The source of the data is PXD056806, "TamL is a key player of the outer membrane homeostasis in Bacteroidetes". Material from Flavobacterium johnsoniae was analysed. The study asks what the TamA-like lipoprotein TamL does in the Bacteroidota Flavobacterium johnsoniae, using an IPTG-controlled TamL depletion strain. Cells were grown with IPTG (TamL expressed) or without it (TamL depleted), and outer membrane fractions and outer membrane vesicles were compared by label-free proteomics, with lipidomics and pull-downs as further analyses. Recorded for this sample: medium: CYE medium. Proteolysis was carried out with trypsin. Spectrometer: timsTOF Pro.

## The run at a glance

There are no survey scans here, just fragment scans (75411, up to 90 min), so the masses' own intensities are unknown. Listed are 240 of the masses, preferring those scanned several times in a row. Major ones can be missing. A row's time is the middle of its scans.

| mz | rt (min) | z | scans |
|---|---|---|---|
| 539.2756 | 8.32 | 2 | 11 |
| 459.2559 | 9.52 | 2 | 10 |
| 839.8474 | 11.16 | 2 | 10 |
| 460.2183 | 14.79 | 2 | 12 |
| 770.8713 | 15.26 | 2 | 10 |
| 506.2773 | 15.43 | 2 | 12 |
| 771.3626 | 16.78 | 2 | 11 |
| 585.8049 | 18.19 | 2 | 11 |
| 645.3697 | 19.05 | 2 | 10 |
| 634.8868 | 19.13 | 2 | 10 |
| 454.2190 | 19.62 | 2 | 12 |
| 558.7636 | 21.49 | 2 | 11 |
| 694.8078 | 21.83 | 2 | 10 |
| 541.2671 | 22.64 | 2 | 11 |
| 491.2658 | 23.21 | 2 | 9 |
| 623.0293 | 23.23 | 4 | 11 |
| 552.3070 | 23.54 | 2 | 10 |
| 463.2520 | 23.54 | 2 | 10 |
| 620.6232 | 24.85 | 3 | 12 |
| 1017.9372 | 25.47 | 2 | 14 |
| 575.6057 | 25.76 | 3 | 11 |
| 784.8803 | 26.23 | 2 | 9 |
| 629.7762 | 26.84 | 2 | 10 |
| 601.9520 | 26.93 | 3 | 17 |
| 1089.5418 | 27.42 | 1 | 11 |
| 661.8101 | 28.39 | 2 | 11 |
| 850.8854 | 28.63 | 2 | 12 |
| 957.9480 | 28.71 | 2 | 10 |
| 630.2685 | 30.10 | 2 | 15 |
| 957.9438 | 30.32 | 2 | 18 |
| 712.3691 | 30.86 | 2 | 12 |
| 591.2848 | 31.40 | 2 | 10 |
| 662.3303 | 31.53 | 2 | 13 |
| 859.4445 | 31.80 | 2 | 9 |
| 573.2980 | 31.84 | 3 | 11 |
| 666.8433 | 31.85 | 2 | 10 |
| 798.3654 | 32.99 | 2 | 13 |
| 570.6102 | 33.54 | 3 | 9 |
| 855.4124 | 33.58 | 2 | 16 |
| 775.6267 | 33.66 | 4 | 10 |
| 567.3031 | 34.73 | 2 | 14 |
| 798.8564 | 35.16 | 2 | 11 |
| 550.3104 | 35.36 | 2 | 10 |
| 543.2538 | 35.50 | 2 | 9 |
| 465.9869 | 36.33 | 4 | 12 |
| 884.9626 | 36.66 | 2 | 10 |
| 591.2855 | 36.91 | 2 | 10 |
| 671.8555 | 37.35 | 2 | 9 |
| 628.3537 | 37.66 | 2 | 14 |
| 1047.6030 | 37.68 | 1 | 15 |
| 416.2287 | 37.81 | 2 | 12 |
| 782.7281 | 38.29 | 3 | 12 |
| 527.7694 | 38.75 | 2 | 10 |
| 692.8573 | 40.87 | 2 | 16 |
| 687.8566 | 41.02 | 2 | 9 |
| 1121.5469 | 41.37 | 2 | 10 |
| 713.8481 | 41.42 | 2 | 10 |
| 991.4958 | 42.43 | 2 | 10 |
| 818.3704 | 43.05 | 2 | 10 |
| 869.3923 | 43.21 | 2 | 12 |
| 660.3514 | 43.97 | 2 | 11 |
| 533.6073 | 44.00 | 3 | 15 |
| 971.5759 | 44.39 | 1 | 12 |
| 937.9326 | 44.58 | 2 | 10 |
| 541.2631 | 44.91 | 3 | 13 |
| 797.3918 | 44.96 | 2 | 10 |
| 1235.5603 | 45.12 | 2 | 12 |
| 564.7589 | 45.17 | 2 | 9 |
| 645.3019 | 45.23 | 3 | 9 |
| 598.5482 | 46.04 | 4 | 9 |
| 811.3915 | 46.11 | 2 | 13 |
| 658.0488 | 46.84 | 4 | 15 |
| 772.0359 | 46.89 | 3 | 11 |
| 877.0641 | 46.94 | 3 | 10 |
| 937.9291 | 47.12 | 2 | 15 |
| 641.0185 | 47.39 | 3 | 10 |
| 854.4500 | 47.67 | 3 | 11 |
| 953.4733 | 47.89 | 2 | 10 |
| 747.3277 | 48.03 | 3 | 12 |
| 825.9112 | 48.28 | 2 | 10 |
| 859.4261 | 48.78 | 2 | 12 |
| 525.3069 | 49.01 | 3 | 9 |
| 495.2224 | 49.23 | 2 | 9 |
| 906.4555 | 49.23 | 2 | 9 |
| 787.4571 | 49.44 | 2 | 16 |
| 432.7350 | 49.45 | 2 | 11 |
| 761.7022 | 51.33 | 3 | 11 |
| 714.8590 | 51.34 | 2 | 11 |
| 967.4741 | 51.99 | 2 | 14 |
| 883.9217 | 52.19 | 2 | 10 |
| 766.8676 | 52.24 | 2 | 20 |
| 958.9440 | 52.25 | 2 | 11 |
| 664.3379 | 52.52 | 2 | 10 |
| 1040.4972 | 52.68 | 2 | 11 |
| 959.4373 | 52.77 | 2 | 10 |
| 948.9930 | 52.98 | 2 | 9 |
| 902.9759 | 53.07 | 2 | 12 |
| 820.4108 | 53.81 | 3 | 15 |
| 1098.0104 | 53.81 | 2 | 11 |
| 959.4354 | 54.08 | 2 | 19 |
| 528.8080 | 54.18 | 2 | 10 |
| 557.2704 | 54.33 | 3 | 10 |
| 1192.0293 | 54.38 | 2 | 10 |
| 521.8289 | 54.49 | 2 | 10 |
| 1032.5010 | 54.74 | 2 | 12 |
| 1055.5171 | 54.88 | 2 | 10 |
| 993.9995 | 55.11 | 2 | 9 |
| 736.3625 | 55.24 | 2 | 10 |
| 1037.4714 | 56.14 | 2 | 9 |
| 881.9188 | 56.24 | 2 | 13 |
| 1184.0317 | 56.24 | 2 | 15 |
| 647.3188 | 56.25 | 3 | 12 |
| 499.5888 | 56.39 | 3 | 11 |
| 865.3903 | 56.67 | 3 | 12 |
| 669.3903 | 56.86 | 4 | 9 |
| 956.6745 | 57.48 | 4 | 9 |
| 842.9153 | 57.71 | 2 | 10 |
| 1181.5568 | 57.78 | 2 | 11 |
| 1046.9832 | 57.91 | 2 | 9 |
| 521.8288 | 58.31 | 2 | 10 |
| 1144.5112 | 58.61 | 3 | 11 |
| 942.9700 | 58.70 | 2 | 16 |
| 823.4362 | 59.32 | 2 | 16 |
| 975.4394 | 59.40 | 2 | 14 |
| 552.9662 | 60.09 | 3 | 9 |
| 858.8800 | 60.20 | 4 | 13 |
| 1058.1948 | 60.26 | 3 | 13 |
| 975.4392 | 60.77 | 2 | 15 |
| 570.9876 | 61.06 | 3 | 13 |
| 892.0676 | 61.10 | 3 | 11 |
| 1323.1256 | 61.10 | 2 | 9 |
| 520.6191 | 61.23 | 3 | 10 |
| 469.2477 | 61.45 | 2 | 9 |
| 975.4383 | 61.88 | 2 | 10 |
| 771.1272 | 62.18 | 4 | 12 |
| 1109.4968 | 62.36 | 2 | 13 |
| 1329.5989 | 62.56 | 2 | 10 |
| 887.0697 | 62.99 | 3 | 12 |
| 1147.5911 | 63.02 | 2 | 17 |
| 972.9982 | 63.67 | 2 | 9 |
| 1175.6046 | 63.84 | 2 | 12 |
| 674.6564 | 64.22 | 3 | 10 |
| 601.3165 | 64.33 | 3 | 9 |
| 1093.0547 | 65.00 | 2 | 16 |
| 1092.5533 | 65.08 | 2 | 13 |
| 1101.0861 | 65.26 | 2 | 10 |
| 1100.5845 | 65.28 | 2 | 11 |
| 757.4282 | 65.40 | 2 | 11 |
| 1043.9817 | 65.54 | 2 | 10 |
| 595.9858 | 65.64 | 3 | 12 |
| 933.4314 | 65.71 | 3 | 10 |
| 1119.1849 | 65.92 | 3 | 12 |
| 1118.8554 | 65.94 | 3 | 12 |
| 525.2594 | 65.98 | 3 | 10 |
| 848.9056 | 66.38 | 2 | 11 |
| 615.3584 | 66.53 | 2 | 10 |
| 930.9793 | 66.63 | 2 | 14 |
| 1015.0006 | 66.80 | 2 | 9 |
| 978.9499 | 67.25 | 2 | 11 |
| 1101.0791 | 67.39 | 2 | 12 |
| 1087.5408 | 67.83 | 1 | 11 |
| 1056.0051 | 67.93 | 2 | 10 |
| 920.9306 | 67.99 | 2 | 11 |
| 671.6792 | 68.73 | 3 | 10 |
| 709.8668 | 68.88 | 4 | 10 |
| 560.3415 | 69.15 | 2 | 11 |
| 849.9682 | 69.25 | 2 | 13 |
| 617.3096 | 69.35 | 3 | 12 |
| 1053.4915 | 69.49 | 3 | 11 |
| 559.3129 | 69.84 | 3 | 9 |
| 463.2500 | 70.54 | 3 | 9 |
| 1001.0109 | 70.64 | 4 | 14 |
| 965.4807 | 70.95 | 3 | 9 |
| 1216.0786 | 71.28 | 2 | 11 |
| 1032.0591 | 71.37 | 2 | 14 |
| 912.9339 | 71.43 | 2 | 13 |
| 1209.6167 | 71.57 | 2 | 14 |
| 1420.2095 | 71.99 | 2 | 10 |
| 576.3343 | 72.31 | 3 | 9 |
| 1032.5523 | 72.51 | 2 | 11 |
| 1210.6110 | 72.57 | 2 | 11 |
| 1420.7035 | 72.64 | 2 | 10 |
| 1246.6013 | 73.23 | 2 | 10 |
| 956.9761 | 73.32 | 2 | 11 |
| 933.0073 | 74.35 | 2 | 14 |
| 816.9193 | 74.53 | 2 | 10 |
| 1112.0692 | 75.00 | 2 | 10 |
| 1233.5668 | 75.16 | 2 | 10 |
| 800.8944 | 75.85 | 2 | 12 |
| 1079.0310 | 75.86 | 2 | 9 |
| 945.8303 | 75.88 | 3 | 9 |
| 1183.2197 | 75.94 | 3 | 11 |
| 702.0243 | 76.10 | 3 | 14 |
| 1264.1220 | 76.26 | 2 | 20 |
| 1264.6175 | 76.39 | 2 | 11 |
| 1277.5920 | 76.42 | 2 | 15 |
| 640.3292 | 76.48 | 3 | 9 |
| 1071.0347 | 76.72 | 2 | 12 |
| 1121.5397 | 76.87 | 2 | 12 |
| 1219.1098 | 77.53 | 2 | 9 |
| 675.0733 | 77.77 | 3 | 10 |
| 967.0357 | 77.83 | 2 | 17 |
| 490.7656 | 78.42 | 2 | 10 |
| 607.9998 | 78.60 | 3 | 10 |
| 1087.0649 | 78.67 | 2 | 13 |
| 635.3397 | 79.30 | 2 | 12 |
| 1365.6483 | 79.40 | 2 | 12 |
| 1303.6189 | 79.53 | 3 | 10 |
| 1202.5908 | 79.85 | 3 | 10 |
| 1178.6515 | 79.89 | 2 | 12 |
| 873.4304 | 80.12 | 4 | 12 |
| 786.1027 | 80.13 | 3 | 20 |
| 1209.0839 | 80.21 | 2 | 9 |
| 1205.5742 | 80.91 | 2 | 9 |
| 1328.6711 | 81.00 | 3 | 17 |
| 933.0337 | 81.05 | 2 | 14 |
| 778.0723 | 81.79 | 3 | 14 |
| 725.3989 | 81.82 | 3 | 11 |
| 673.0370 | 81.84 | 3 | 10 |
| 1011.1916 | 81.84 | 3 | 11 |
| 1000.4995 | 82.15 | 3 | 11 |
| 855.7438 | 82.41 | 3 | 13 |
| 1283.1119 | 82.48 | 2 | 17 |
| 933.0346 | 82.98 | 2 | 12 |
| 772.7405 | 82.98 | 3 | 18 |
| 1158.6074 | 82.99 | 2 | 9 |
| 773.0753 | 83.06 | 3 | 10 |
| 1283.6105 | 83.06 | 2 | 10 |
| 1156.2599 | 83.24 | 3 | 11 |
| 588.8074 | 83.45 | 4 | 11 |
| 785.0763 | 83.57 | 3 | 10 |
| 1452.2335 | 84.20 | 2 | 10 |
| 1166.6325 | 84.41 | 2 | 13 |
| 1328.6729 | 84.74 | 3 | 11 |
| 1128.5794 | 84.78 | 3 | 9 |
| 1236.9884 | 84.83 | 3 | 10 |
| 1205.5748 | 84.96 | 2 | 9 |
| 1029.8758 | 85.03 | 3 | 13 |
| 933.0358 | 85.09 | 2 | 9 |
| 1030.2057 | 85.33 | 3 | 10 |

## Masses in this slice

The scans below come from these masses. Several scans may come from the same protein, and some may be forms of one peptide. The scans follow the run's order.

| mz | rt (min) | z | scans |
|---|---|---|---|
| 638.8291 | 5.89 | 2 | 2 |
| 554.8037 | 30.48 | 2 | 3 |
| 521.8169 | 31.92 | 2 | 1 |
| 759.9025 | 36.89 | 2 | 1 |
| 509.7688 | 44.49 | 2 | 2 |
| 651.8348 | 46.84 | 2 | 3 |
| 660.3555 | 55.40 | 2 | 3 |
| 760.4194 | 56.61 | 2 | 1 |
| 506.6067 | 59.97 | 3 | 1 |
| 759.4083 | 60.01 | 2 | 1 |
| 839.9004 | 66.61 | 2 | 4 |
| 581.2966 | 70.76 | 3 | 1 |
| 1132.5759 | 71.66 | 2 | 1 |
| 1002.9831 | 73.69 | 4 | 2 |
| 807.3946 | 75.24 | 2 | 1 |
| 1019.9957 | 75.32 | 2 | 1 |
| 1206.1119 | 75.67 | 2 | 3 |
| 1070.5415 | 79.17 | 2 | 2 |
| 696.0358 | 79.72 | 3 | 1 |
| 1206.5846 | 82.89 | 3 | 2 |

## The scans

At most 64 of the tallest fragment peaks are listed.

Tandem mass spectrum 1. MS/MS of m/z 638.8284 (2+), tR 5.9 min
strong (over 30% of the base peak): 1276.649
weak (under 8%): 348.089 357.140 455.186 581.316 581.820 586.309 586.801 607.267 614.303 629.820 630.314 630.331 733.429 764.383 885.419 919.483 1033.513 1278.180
Interpreted peaks: 733.429 (y(6)); 919.483 (y(8)); 1033.513 (y(9)); 581.316 (y(10)²⁺); 455.186 (b(4)-H2O); 629.820 (parent-H2O²⁺); 630.314 (parent-NH3²⁺); 1276.649 (parent)
Candidates:
1) DKNDATSLEKR	very likely

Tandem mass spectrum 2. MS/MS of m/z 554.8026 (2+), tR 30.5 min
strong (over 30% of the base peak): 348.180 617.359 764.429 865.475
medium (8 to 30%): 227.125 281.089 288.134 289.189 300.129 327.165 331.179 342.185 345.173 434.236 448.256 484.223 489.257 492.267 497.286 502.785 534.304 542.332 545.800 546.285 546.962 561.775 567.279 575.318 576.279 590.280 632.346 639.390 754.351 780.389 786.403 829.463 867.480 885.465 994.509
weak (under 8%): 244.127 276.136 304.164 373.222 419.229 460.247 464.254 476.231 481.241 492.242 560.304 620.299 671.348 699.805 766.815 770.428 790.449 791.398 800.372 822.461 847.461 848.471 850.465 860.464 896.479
Interpreted peaks: 348.180 (y(4)); 617.359 (y(7)); 764.429 (y(8)); 865.475 (y(9)); 497.286 (y(10)²⁺); 244.127 (b(2)); 345.173 (b(3)); 492.242 (b(4)); 542.332 (y(6)-H2O); 847.461 (y(9)-H2O); 327.165 (b(3)-H2O); 545.800 (parent-H2O²⁺); 546.285 (parent-NH3²⁺); 419.229 (internal TFGL); 434.236 (internal KTFG)
Candidates:
1) DKTFGLVSGGK	very likely

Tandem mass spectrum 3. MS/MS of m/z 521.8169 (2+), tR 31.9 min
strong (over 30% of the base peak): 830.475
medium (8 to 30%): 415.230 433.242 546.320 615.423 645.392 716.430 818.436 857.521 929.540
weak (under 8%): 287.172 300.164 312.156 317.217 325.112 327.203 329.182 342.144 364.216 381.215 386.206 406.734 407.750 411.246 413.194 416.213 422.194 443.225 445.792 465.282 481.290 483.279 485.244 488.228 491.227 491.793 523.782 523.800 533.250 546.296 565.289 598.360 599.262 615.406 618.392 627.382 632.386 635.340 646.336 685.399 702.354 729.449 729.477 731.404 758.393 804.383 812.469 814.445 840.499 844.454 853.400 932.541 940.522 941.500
Interpreted peaks: 433.242 (y(4)); 546.320 (y(5)); 645.392 (y(6)); 716.430 (y(7)); 830.475 (y(8)); 929.540 (y(9)); 465.282 (y(9)²⁺); 327.203 (b(3)); 287.172 (y(3)-H2O); 415.230 (y(4)-H2O); 416.213 (y(4)-NH3); 627.382 (y(6)-H2O); 812.469 (y(8)-H2O); 406.734 (y(8)-H2O²⁺); 381.215 (b(4)-NH3)
Candidates:
1) LVNAVIQASK	near certain

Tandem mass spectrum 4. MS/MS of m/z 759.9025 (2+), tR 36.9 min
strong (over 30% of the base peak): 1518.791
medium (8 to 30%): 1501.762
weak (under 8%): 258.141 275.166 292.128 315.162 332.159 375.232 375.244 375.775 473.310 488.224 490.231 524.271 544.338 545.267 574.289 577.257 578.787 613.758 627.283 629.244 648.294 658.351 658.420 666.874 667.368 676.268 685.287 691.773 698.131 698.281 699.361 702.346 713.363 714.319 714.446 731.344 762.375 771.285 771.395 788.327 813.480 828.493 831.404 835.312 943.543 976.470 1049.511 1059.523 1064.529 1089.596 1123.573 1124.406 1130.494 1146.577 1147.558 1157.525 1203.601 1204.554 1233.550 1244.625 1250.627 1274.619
Interpreted peaks: 275.166 (y(2)); 473.310 (y(4)); 544.338 (y(5)); 714.446 (y(7)); 828.493 (y(8)); 1089.596 (y(10)); 666.874 (y(12)²⁺); 315.162 (b(3)); 577.257 (b(5)); 488.224 (b(9)²⁺); 1244.625 (b(12)); 258.141 (y(2)-NH3); 658.351 (y(12)-NH3²⁺); 788.327 (b(7)-NH3)
Candidates:
1) DAKDFNNGIAVVQK	very likely

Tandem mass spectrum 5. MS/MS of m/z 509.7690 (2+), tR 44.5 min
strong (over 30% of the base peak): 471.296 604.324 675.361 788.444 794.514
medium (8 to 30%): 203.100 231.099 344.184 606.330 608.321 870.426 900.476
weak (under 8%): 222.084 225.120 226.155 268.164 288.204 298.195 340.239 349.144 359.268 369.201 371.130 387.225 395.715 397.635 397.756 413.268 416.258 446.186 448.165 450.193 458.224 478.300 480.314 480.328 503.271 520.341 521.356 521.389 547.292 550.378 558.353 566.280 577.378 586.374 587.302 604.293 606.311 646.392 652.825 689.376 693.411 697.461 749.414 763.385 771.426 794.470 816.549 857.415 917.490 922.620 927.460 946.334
Interpreted peaks: 288.204 (y(2)); 416.258 (y(3)); 604.324 (y(5)); 675.361 (y(6)); 788.444 (y(7)); 917.490 (y(8)); 231.099 (b(2)); 344.184 (b(3)); 587.302 (y(5)-NH3); 771.426 (y(7)-NH3); 900.476 (y(8)-NH3); 203.100 (a(2))
Candidates:
1) TELAGMQLR	near certain

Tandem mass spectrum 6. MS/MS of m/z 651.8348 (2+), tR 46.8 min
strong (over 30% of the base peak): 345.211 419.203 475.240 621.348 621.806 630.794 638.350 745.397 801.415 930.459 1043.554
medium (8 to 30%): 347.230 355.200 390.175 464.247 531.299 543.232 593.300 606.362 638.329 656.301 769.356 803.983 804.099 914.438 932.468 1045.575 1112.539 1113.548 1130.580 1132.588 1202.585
Interpreted peaks: 347.230 (y(3)); 638.350 (y(5)); 801.415 (y(6)); 930.459 (y(7)); 1043.554 (y(8)); 1130.580 (y(9)); 1113.548 (y(9)-NH3); 355.200 (b(4)-H2O)
Candidates:
1) TASLEYYQSLK	near certain

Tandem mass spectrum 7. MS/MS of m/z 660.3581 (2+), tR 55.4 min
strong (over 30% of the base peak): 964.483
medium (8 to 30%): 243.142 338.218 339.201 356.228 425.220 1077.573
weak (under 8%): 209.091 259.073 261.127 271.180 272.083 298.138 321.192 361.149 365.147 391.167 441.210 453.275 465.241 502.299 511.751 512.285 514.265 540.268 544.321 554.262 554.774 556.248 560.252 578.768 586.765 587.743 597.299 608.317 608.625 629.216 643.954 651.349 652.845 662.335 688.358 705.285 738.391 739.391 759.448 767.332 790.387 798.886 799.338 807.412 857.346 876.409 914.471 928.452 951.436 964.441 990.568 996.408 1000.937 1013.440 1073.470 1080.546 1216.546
Interpreted peaks: 425.220 (y(3)); 554.262 (y(4)); 738.391 (y(6)); 964.483 (y(8)); 1077.573 (y(9)); 243.142 (b(2)); 356.228 (b(3)); 453.275 (b(4)); 261.127 (y(2)-NH3); 338.218 (b(3)-H2O); 339.201 (b(3)-NH3); 651.349 (parent-H2O²⁺); 298.138 (internal PEA); 540.268 (internal PEAIE)
Candidates:
1) NKIPEAIEFMK	near certain

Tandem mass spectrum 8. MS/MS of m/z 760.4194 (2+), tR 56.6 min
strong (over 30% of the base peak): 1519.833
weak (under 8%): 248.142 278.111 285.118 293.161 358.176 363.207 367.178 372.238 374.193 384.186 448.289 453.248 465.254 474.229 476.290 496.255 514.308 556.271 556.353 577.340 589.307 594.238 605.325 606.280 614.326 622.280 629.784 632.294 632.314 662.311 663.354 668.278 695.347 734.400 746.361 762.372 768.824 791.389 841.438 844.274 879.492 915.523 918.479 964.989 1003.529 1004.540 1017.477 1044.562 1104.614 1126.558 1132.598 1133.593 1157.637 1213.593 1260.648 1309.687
Interpreted peaks: 915.523 (y(8)); 1044.562 (y(9)); 1157.637 (y(10)); 363.207 (b(3)); 476.290 (b(4)); 605.325 (b(5)); 791.389 (b(7)); 1003.529 (b(9)); 1132.598 (b(10)); 1260.648 (b(11)); 448.289 (a(4)); 577.340 (a(5)); 1519.833 (parent); 1133.593 (b(10) M+1)
Candidates:
1) KYALEGELVEQIK	very likely

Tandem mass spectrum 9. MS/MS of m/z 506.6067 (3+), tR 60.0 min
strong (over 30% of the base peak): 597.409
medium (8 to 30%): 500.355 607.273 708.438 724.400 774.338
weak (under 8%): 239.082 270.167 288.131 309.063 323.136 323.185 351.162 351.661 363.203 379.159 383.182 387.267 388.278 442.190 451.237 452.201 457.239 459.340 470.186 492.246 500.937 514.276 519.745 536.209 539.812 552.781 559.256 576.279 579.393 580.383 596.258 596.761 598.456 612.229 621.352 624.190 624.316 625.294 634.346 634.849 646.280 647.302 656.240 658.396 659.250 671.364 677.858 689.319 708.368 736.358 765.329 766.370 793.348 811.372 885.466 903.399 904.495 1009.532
Interpreted peaks: 500.355 (y(4)); 597.409 (y(5)); 363.203 (b(3)); 492.246 (b(4)); 607.273 (b(5)); 793.348 (b(6)); 580.383 (y(5)-NH3); 708.438 (y(6)-NH3); 903.399 (b(7)-H2O); 452.201 (b(7)-H2O²⁺); 500.937 (parent-NH3³⁺)
Candidates:
1) FSKEDWQPILVR	near certain

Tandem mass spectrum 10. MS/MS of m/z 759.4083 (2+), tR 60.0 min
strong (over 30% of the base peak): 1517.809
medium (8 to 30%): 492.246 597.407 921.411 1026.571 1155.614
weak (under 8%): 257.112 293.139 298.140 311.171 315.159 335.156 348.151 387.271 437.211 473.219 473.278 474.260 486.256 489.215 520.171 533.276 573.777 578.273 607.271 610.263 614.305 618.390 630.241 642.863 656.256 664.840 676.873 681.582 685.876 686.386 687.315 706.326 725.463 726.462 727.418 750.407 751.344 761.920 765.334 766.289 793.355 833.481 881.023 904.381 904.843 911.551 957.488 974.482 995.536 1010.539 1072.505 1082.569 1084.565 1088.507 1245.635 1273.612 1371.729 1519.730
The same neutral mass as scan 9, at another charge and at about the same time. Shared peaks include that scan's b(4), b(5), b(6) and y(5).
Interpreted peaks: 387.271 (y(3)); 597.407 (y(5)); 725.463 (y(6)); 911.551 (y(7)); 1026.571 (y(8)); 1155.614 (y(9)); 685.876 (y(11)²⁺); 492.246 (b(4)); 607.271 (b(5)); 793.355 (b(6)); 921.411 (b(7)); 676.873 (y(11)-H2O²⁺); 904.381 (b(7)-NH3); 614.305 (b(10)-NH3²⁺); 750.407 (parent-H2O²⁺); 1517.809 (parent)
Candidates:
1) FSKEDWQPILVR	near certain

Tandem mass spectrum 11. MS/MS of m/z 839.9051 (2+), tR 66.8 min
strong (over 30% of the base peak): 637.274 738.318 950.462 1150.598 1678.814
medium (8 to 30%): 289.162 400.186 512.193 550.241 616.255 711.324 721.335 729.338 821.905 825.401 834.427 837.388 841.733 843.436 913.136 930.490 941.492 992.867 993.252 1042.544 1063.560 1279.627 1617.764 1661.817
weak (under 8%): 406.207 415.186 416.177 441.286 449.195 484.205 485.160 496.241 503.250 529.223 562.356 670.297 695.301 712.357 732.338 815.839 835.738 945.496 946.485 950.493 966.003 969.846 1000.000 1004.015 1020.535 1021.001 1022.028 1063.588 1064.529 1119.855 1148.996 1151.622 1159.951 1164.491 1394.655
Interpreted peaks: 289.162 (y(2)); 449.195 (y(3)); 550.241 (y(4)); 637.274 (y(5)); 738.318 (y(6)); 837.388 (y(7)); 950.462 (y(8)); 1063.560 (y(9)); 1150.598 (y(10)); 1279.627 (y(11)); 400.186 (b(4)); 529.223 (b(5)); 616.255 (b(6)); 729.338 (b(7)); 941.492 (b(9)); 1042.544 (b(10)); 512.193 (b(5)-NH3); 711.324 (b(7)-H2O); 825.401 (b(8)-NH3); 1678.814 (parent)
Candidates:
1) NDGIESLLVTSTC(cam)NR	toss-up
2) NDGIESLIVTSTC(cam)NR	toss-up

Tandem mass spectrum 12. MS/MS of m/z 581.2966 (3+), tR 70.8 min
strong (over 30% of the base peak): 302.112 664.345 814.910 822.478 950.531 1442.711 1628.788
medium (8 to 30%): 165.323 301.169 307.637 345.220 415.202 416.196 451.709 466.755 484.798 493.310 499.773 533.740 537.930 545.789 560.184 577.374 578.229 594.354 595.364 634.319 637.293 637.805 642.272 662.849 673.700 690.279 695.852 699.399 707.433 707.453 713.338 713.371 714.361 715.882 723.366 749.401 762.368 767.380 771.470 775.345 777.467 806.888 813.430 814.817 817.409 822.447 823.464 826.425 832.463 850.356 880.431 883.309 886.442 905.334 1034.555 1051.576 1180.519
Interpreted peaks: 493.310 (y(4)); 594.354 (y(5)); 707.453 (y(6)); 822.478 (y(7)); 950.531 (y(8)); 1051.576 (y(9)); 664.345 (y(11)²⁺); 1442.711 (y(12)); 1628.788 (y(13)); 814.910 (y(13)²⁺); 415.202 (b(3)); 345.220 (y(6)-H2O²⁺); 466.755 (y(8)-H2O²⁺); 1034.555 (y(9)-NH3); 713.338 (y(12)-NH3²⁺); 302.112 (internal WD)
Candidates:
1) IWDFETQDLTFAKK	near certain

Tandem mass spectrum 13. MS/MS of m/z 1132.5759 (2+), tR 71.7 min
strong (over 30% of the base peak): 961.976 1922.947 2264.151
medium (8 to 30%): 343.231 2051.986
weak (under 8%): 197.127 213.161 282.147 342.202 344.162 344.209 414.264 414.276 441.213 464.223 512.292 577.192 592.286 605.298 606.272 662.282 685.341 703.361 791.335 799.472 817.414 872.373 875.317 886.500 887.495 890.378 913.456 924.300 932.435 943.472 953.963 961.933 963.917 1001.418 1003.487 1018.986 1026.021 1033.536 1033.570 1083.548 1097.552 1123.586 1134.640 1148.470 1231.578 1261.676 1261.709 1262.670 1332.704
Interpreted peaks: 343.231 (y(3)); 414.276 (y(4)); 799.472 (y(8)); 886.500 (y(9)); 1033.570 (y(10)); 1261.676 (y(12)); 1332.704 (y(13)); 913.456 (y(17)²⁺); 1922.947 (y(18)); 961.976 (y(18)²⁺); 2051.986 (y(19)); 213.161 (b(2)); 342.202 (b(3)); 703.361 (b(6)); 817.414 (b(7)); 932.435 (b(8)); 1003.487 (b(9)); 1231.578 (b(11)); 1123.586 (parent-H2O²⁺); 2264.151 (parent); 197.127 (internal PV); 662.282 (internal PTYNDA); 1262.670 (y(12) M+1)
Candidates:
1) VIEPTYNDAEVFSTNGLAPVK	near certain

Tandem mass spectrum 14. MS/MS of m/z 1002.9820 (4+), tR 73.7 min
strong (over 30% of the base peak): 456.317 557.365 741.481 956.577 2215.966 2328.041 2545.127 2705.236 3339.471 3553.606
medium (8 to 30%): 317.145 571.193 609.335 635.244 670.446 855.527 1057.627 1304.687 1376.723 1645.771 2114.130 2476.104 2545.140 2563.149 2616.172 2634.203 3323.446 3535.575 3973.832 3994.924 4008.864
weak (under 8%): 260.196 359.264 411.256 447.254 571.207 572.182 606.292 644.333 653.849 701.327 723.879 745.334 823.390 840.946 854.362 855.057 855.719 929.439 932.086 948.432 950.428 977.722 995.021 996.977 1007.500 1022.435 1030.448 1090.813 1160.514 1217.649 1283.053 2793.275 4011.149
Interpreted peaks: 260.196 (y(2)); 359.264 (y(3)); 456.317 (y(4)); 557.365 (y(5)); 670.446 (y(6)); 741.481 (y(7)); 855.527 (y(8)); 956.577 (y(9)); 1057.627 (y(10)); 1217.649 (y(11)); 609.335 (y(11)²⁺); 1304.687 (y(12)); 723.879 (y(14)²⁺); 840.946 (y(16)²⁺); 1645.771 (b(15)); 823.390 (b(15)²⁺); 929.439 (b(17)²⁺); 2215.966 (b(20)); 2476.104 (b(22)); 2563.149 (b(23)); 855.057 (b(23)³⁺); 2634.203 (b(24)); 2705.236 (b(25)); 3339.471 (b(31)); 3553.606 (b(33)); 644.333 (y(12)-NH3²⁺); 2545.140 (b(23)-H2O); 2616.172 (b(24)-H2O); 3535.575 (b(33)-H2O); 317.145 (internal TTN)
Candidates:
1) GVPNIVHGVNHNEYDPDENDIFSAASC(cam)TTNAITPVLK	near certain

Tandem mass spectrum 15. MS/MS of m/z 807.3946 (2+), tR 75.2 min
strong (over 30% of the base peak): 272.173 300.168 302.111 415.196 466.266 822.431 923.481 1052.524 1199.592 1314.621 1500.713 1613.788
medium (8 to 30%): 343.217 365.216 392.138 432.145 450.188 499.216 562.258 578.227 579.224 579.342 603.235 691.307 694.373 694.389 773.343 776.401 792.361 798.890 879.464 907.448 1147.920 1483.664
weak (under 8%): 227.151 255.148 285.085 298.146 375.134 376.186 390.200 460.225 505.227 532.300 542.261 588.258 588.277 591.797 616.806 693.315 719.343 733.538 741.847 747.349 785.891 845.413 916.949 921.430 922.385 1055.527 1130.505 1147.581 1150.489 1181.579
Compared with scan 12, the neutral mass is about 128.09 Da lighter. The peaks in common include scan 12's b(3). Moved by the same mass: scan 12's y(4) to 365.216 (y(3) here), y(5) to 466.266 (y(4) here), y(7) to 694.373 (y(6) here), y(8) to 822.431 (y(7) here), y(9) to 923.481 (y(8) here).
Interpreted peaks: 365.216 (y(3)); 466.266 (y(4)); 579.342 (y(5)); 694.373 (y(6)); 822.431 (y(7)); 923.481 (y(8)); 1052.524 (y(9)); 1199.592 (y(10)); 1314.621 (y(11)); 1500.713 (y(12)); 300.168 (b(2)); 415.196 (b(3)); 562.258 (b(4)); 691.307 (b(5)); 792.361 (b(6)); 1181.579 (y(10)-H2O); 591.797 (y(10)-NH3²⁺); 1483.664 (y(12)-NH3); 741.847 (y(12)-H2O²⁺); 1130.505 (b(9)-H2O); 272.173 (a(2)); 798.890 (parent-NH3²⁺); 1613.788 (parent); 302.111 (internal WD); 578.227 (internal WDFE)
Candidates:
1) IWDFETQDLTFAK	near certain

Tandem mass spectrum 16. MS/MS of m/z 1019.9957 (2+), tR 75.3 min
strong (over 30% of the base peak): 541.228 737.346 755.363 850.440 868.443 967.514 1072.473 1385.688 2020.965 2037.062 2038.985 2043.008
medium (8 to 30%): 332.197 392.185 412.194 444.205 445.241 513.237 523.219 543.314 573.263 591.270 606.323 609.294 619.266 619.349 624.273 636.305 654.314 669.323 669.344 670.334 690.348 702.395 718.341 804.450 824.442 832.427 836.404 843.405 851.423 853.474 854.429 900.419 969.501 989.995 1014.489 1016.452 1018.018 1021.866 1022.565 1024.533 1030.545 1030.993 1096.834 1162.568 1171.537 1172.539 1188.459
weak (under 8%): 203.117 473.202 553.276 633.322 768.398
Interpreted peaks: 669.344 (y(5)); 843.405 (y(7)); 900.419 (y(8)); 1072.473 (y(10)); 1171.537 (y(11)); 1385.688 (y(13)); 412.194 (b(3)); 541.228 (b(4)); 654.314 (b(5)); 755.363 (b(6)); 868.443 (b(7)); 967.514 (b(8)); 1024.533 (b(9)); 392.185 (y(3)-NH3); 523.219 (b(4)-H2O); 636.305 (b(5)-H2O); 737.346 (b(6)-H2O); 850.440 (b(7)-H2O); 513.237 (a(4)); 2038.985 (parent)
Candidates:
1) TFYEITIVGDGSSPYSFR	near certain

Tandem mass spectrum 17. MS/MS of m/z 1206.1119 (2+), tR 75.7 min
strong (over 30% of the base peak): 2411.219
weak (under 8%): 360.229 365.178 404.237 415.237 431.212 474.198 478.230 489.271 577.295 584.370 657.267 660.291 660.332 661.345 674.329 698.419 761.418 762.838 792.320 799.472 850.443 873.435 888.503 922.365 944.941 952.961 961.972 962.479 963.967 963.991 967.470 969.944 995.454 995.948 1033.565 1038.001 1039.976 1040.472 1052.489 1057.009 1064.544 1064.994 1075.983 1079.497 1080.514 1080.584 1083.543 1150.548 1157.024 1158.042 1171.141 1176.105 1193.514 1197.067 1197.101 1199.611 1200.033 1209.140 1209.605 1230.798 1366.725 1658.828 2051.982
Relative to scan 13, this peptide measures about 147.07 Da heavier. The peaks in common include scan 13's y(8), y(10), y(18)²⁺ and y(19). Shifted by that mass: scan 13's b(2) to 360.229 (b(3) here), b(3) to 489.271 (b(4) here), b(6) to 850.443 (b(7) here), b(8) to 1079.497 (b(9) here), b(9) to 1150.548 (b(10) here).
Interpreted peaks: 584.370 (y(6)); 698.419 (y(7)); 799.472 (y(8)); 1033.565 (y(10)); 961.972 (y(18)²⁺); 2051.982 (y(19)); 360.229 (b(3)); 489.271 (b(4)); 850.443 (b(7)); 1079.497 (b(9)); 1150.548 (b(10)); 952.961 (y(18)-H2O²⁺); 1197.101 (parent-H2O²⁺); 2411.219 (parent)
Candidates:
1) FVIEPTYNDAEVFSTNGLAPVK	very likely

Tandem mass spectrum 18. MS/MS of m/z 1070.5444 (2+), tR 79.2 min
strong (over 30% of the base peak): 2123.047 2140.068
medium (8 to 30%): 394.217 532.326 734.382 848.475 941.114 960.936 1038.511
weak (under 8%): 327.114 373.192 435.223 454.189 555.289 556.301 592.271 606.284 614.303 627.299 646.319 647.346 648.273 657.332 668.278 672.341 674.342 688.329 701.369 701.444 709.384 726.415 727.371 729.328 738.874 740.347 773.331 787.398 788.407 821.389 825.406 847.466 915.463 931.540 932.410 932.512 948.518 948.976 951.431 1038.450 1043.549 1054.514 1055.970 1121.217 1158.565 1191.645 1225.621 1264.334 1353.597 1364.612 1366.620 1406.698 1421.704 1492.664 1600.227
Interpreted peaks: 532.326 (y(4)); 647.346 (y(5)); 734.382 (y(6)); 847.466 (y(7)); 948.518 (y(8)); 1225.621 (y(10)); 373.192 (b(3)); 915.463 (b(8)); 1406.698 (b(12)); 1421.704 (y(12)-NH3); 555.289 (b(5)-H2O); 2140.068 (parent)
Candidates:
1) MIQSIENVYNTISDPFLR	very likely

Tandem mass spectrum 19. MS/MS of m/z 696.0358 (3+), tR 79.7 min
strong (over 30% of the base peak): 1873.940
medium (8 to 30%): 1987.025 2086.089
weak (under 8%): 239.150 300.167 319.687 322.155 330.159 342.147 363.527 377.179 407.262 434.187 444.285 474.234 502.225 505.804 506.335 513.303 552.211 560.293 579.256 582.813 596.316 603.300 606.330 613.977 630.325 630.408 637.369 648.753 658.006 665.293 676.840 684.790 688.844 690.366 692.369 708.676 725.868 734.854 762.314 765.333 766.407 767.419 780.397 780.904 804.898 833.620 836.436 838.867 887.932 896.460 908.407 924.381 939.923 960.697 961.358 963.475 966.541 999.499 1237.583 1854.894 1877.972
Interpreted peaks: 407.262 (y(3)); 506.335 (y(4)); 637.369 (y(5)); 766.407 (y(6)); 966.541 (y(8)); 836.436 (y(13)²⁺); 1873.940 (y(15)); 1987.025 (y(16)); 596.316 (y(10)-H2O²⁺); 690.366 (parent-NH3³⁺); 2086.089 (parent); 300.167 (internal LW); 502.225 (internal SDLW)
Candidates:
1) VISDLWYDKSIEMVLFK	near certain

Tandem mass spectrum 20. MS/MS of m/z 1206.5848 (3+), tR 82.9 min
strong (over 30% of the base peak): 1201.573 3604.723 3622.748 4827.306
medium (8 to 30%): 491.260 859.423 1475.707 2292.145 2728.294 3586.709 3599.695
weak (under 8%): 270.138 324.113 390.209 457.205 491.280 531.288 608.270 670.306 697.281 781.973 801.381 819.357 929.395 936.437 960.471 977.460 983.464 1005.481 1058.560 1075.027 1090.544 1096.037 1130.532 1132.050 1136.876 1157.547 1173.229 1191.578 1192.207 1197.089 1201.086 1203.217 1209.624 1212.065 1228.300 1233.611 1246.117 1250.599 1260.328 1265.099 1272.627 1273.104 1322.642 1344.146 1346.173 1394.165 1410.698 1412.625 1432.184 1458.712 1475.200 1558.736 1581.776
Interpreted peaks: 531.288 (y(4)); 977.460 (y(8)); 1090.544 (y(9)); 1581.776 (y(13)); 1096.037 (y(18)²⁺); 2292.145 (y(19)); 457.205 (b(4)); 670.306 (b(6)); 1201.573 (y(10)-NH3); 1191.578 (b(21)-H2O²⁺)
Candidates:
1) NVNENVEELEGVTLIHMDYLSQLTDETLENR	very likely

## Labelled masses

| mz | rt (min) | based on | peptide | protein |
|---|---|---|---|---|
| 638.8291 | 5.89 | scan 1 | DKNDATSLEKR | Glyceraldehyde-3-phosphate dehydrogenase (A0A1M5JR67) |
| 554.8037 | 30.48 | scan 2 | DKTFGLVSGGK | WG repeat-containing protein (A5FKY2) |
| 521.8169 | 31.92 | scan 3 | LVNAVIQASK | hemA1 |
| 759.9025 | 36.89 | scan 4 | DAKDFNNGIAVVQK | WG repeat-containing protein (A5FKY2) |
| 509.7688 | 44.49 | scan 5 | TELAGMQLR | Tetratricopeptide repeat protein (A5FM68) |
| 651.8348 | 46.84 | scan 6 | TASLEYYQSLK | Lipoprotein (A5FBE8) |
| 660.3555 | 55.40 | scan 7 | NKIPEAIEFMK | Tetratricopeptide repeat protein (A5FM68) |
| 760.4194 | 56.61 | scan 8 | KYALEGELVEQIK | Glyceraldehyde-3-phosphate dehydrogenase (A0A1M5JR67) |
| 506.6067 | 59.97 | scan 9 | FSKEDWQPILVR | Hypothetical lipoprotein (A5FHU7) |
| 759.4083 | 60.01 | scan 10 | FSKEDWQPILVR | Hypothetical lipoprotein (A5FHU7) |
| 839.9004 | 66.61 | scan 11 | NDGIESLLVTSTC(cam)NR (I or L uncertain) | hemA1 |
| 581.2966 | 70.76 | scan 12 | IWDFETQDLTFAKK | WG repeat-containing protein (A5FKY2) |
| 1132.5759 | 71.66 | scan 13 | VIEPTYNDAEVFSTNGLAPVK | WG repeat-containing protein (A5FKY2) |
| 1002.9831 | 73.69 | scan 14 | GVPNIVHGVNHNEYDPDENDIFSAASC(cam)TTNAITPVLK | Glyceraldehyde-3-phosphate dehydrogenase (A0A1M5JR67) |
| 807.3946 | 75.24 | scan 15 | IWDFETQDLTFAK | WG repeat-containing protein (A5FKY2) |
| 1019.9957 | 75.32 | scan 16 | TFYEITIVGDGSSPYSFR | Tetratricopeptide repeat protein (A5FM68) |
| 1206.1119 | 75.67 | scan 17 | FVIEPTYNDAEVFSTNGLAPVK | WG repeat-containing protein (A5FKY2) |
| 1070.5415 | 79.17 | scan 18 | MIQSIENVYNTISDPFLR | Tetratricopeptide repeat protein (A5FM68) |
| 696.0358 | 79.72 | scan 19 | VISDLWYDKSIEMVLFK | Glyceraldehyde-3-phosphate dehydrogenase (A0A1M5JR67) |
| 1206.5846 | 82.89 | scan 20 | NVNENVEELEGVTLIHMDYLSQLTDETLENR | hemA1 |

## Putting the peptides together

- Scans 1, 8, 14 and 19: 4 peptides of Glyceraldehyde-3-phosphate dehydrogenase (SAMN05444388_102659, A0A1M5JR67). These scans cover residues 27-43, 167-177, 266-302 and 403-415 of its 482 residues.
- Scans 2, 4, 12, 13, 15 and 17: 6 peptides of WG repeat-containing protein (Fjoh_1108, A5FKY2). These scans cover residues 81-94, 197-207, 217-230 and 277-298 of its 409 residues.
- Scans 3, 11 and 20: 3 peptides of Glutamyl-tRNA reductase 1 (hemA1, A5FLE3). These scans cover residues 46-60, 145-154 and 283-313 of its 416 residues.
- Scans 5, 7, 16 and 18: 4 peptides of Tetratricopeptide repeat protein (Fjoh_0660, A5FM68). These scans cover residues 190-207, 436-444, 578-588 and 667-684 of its 786 residues.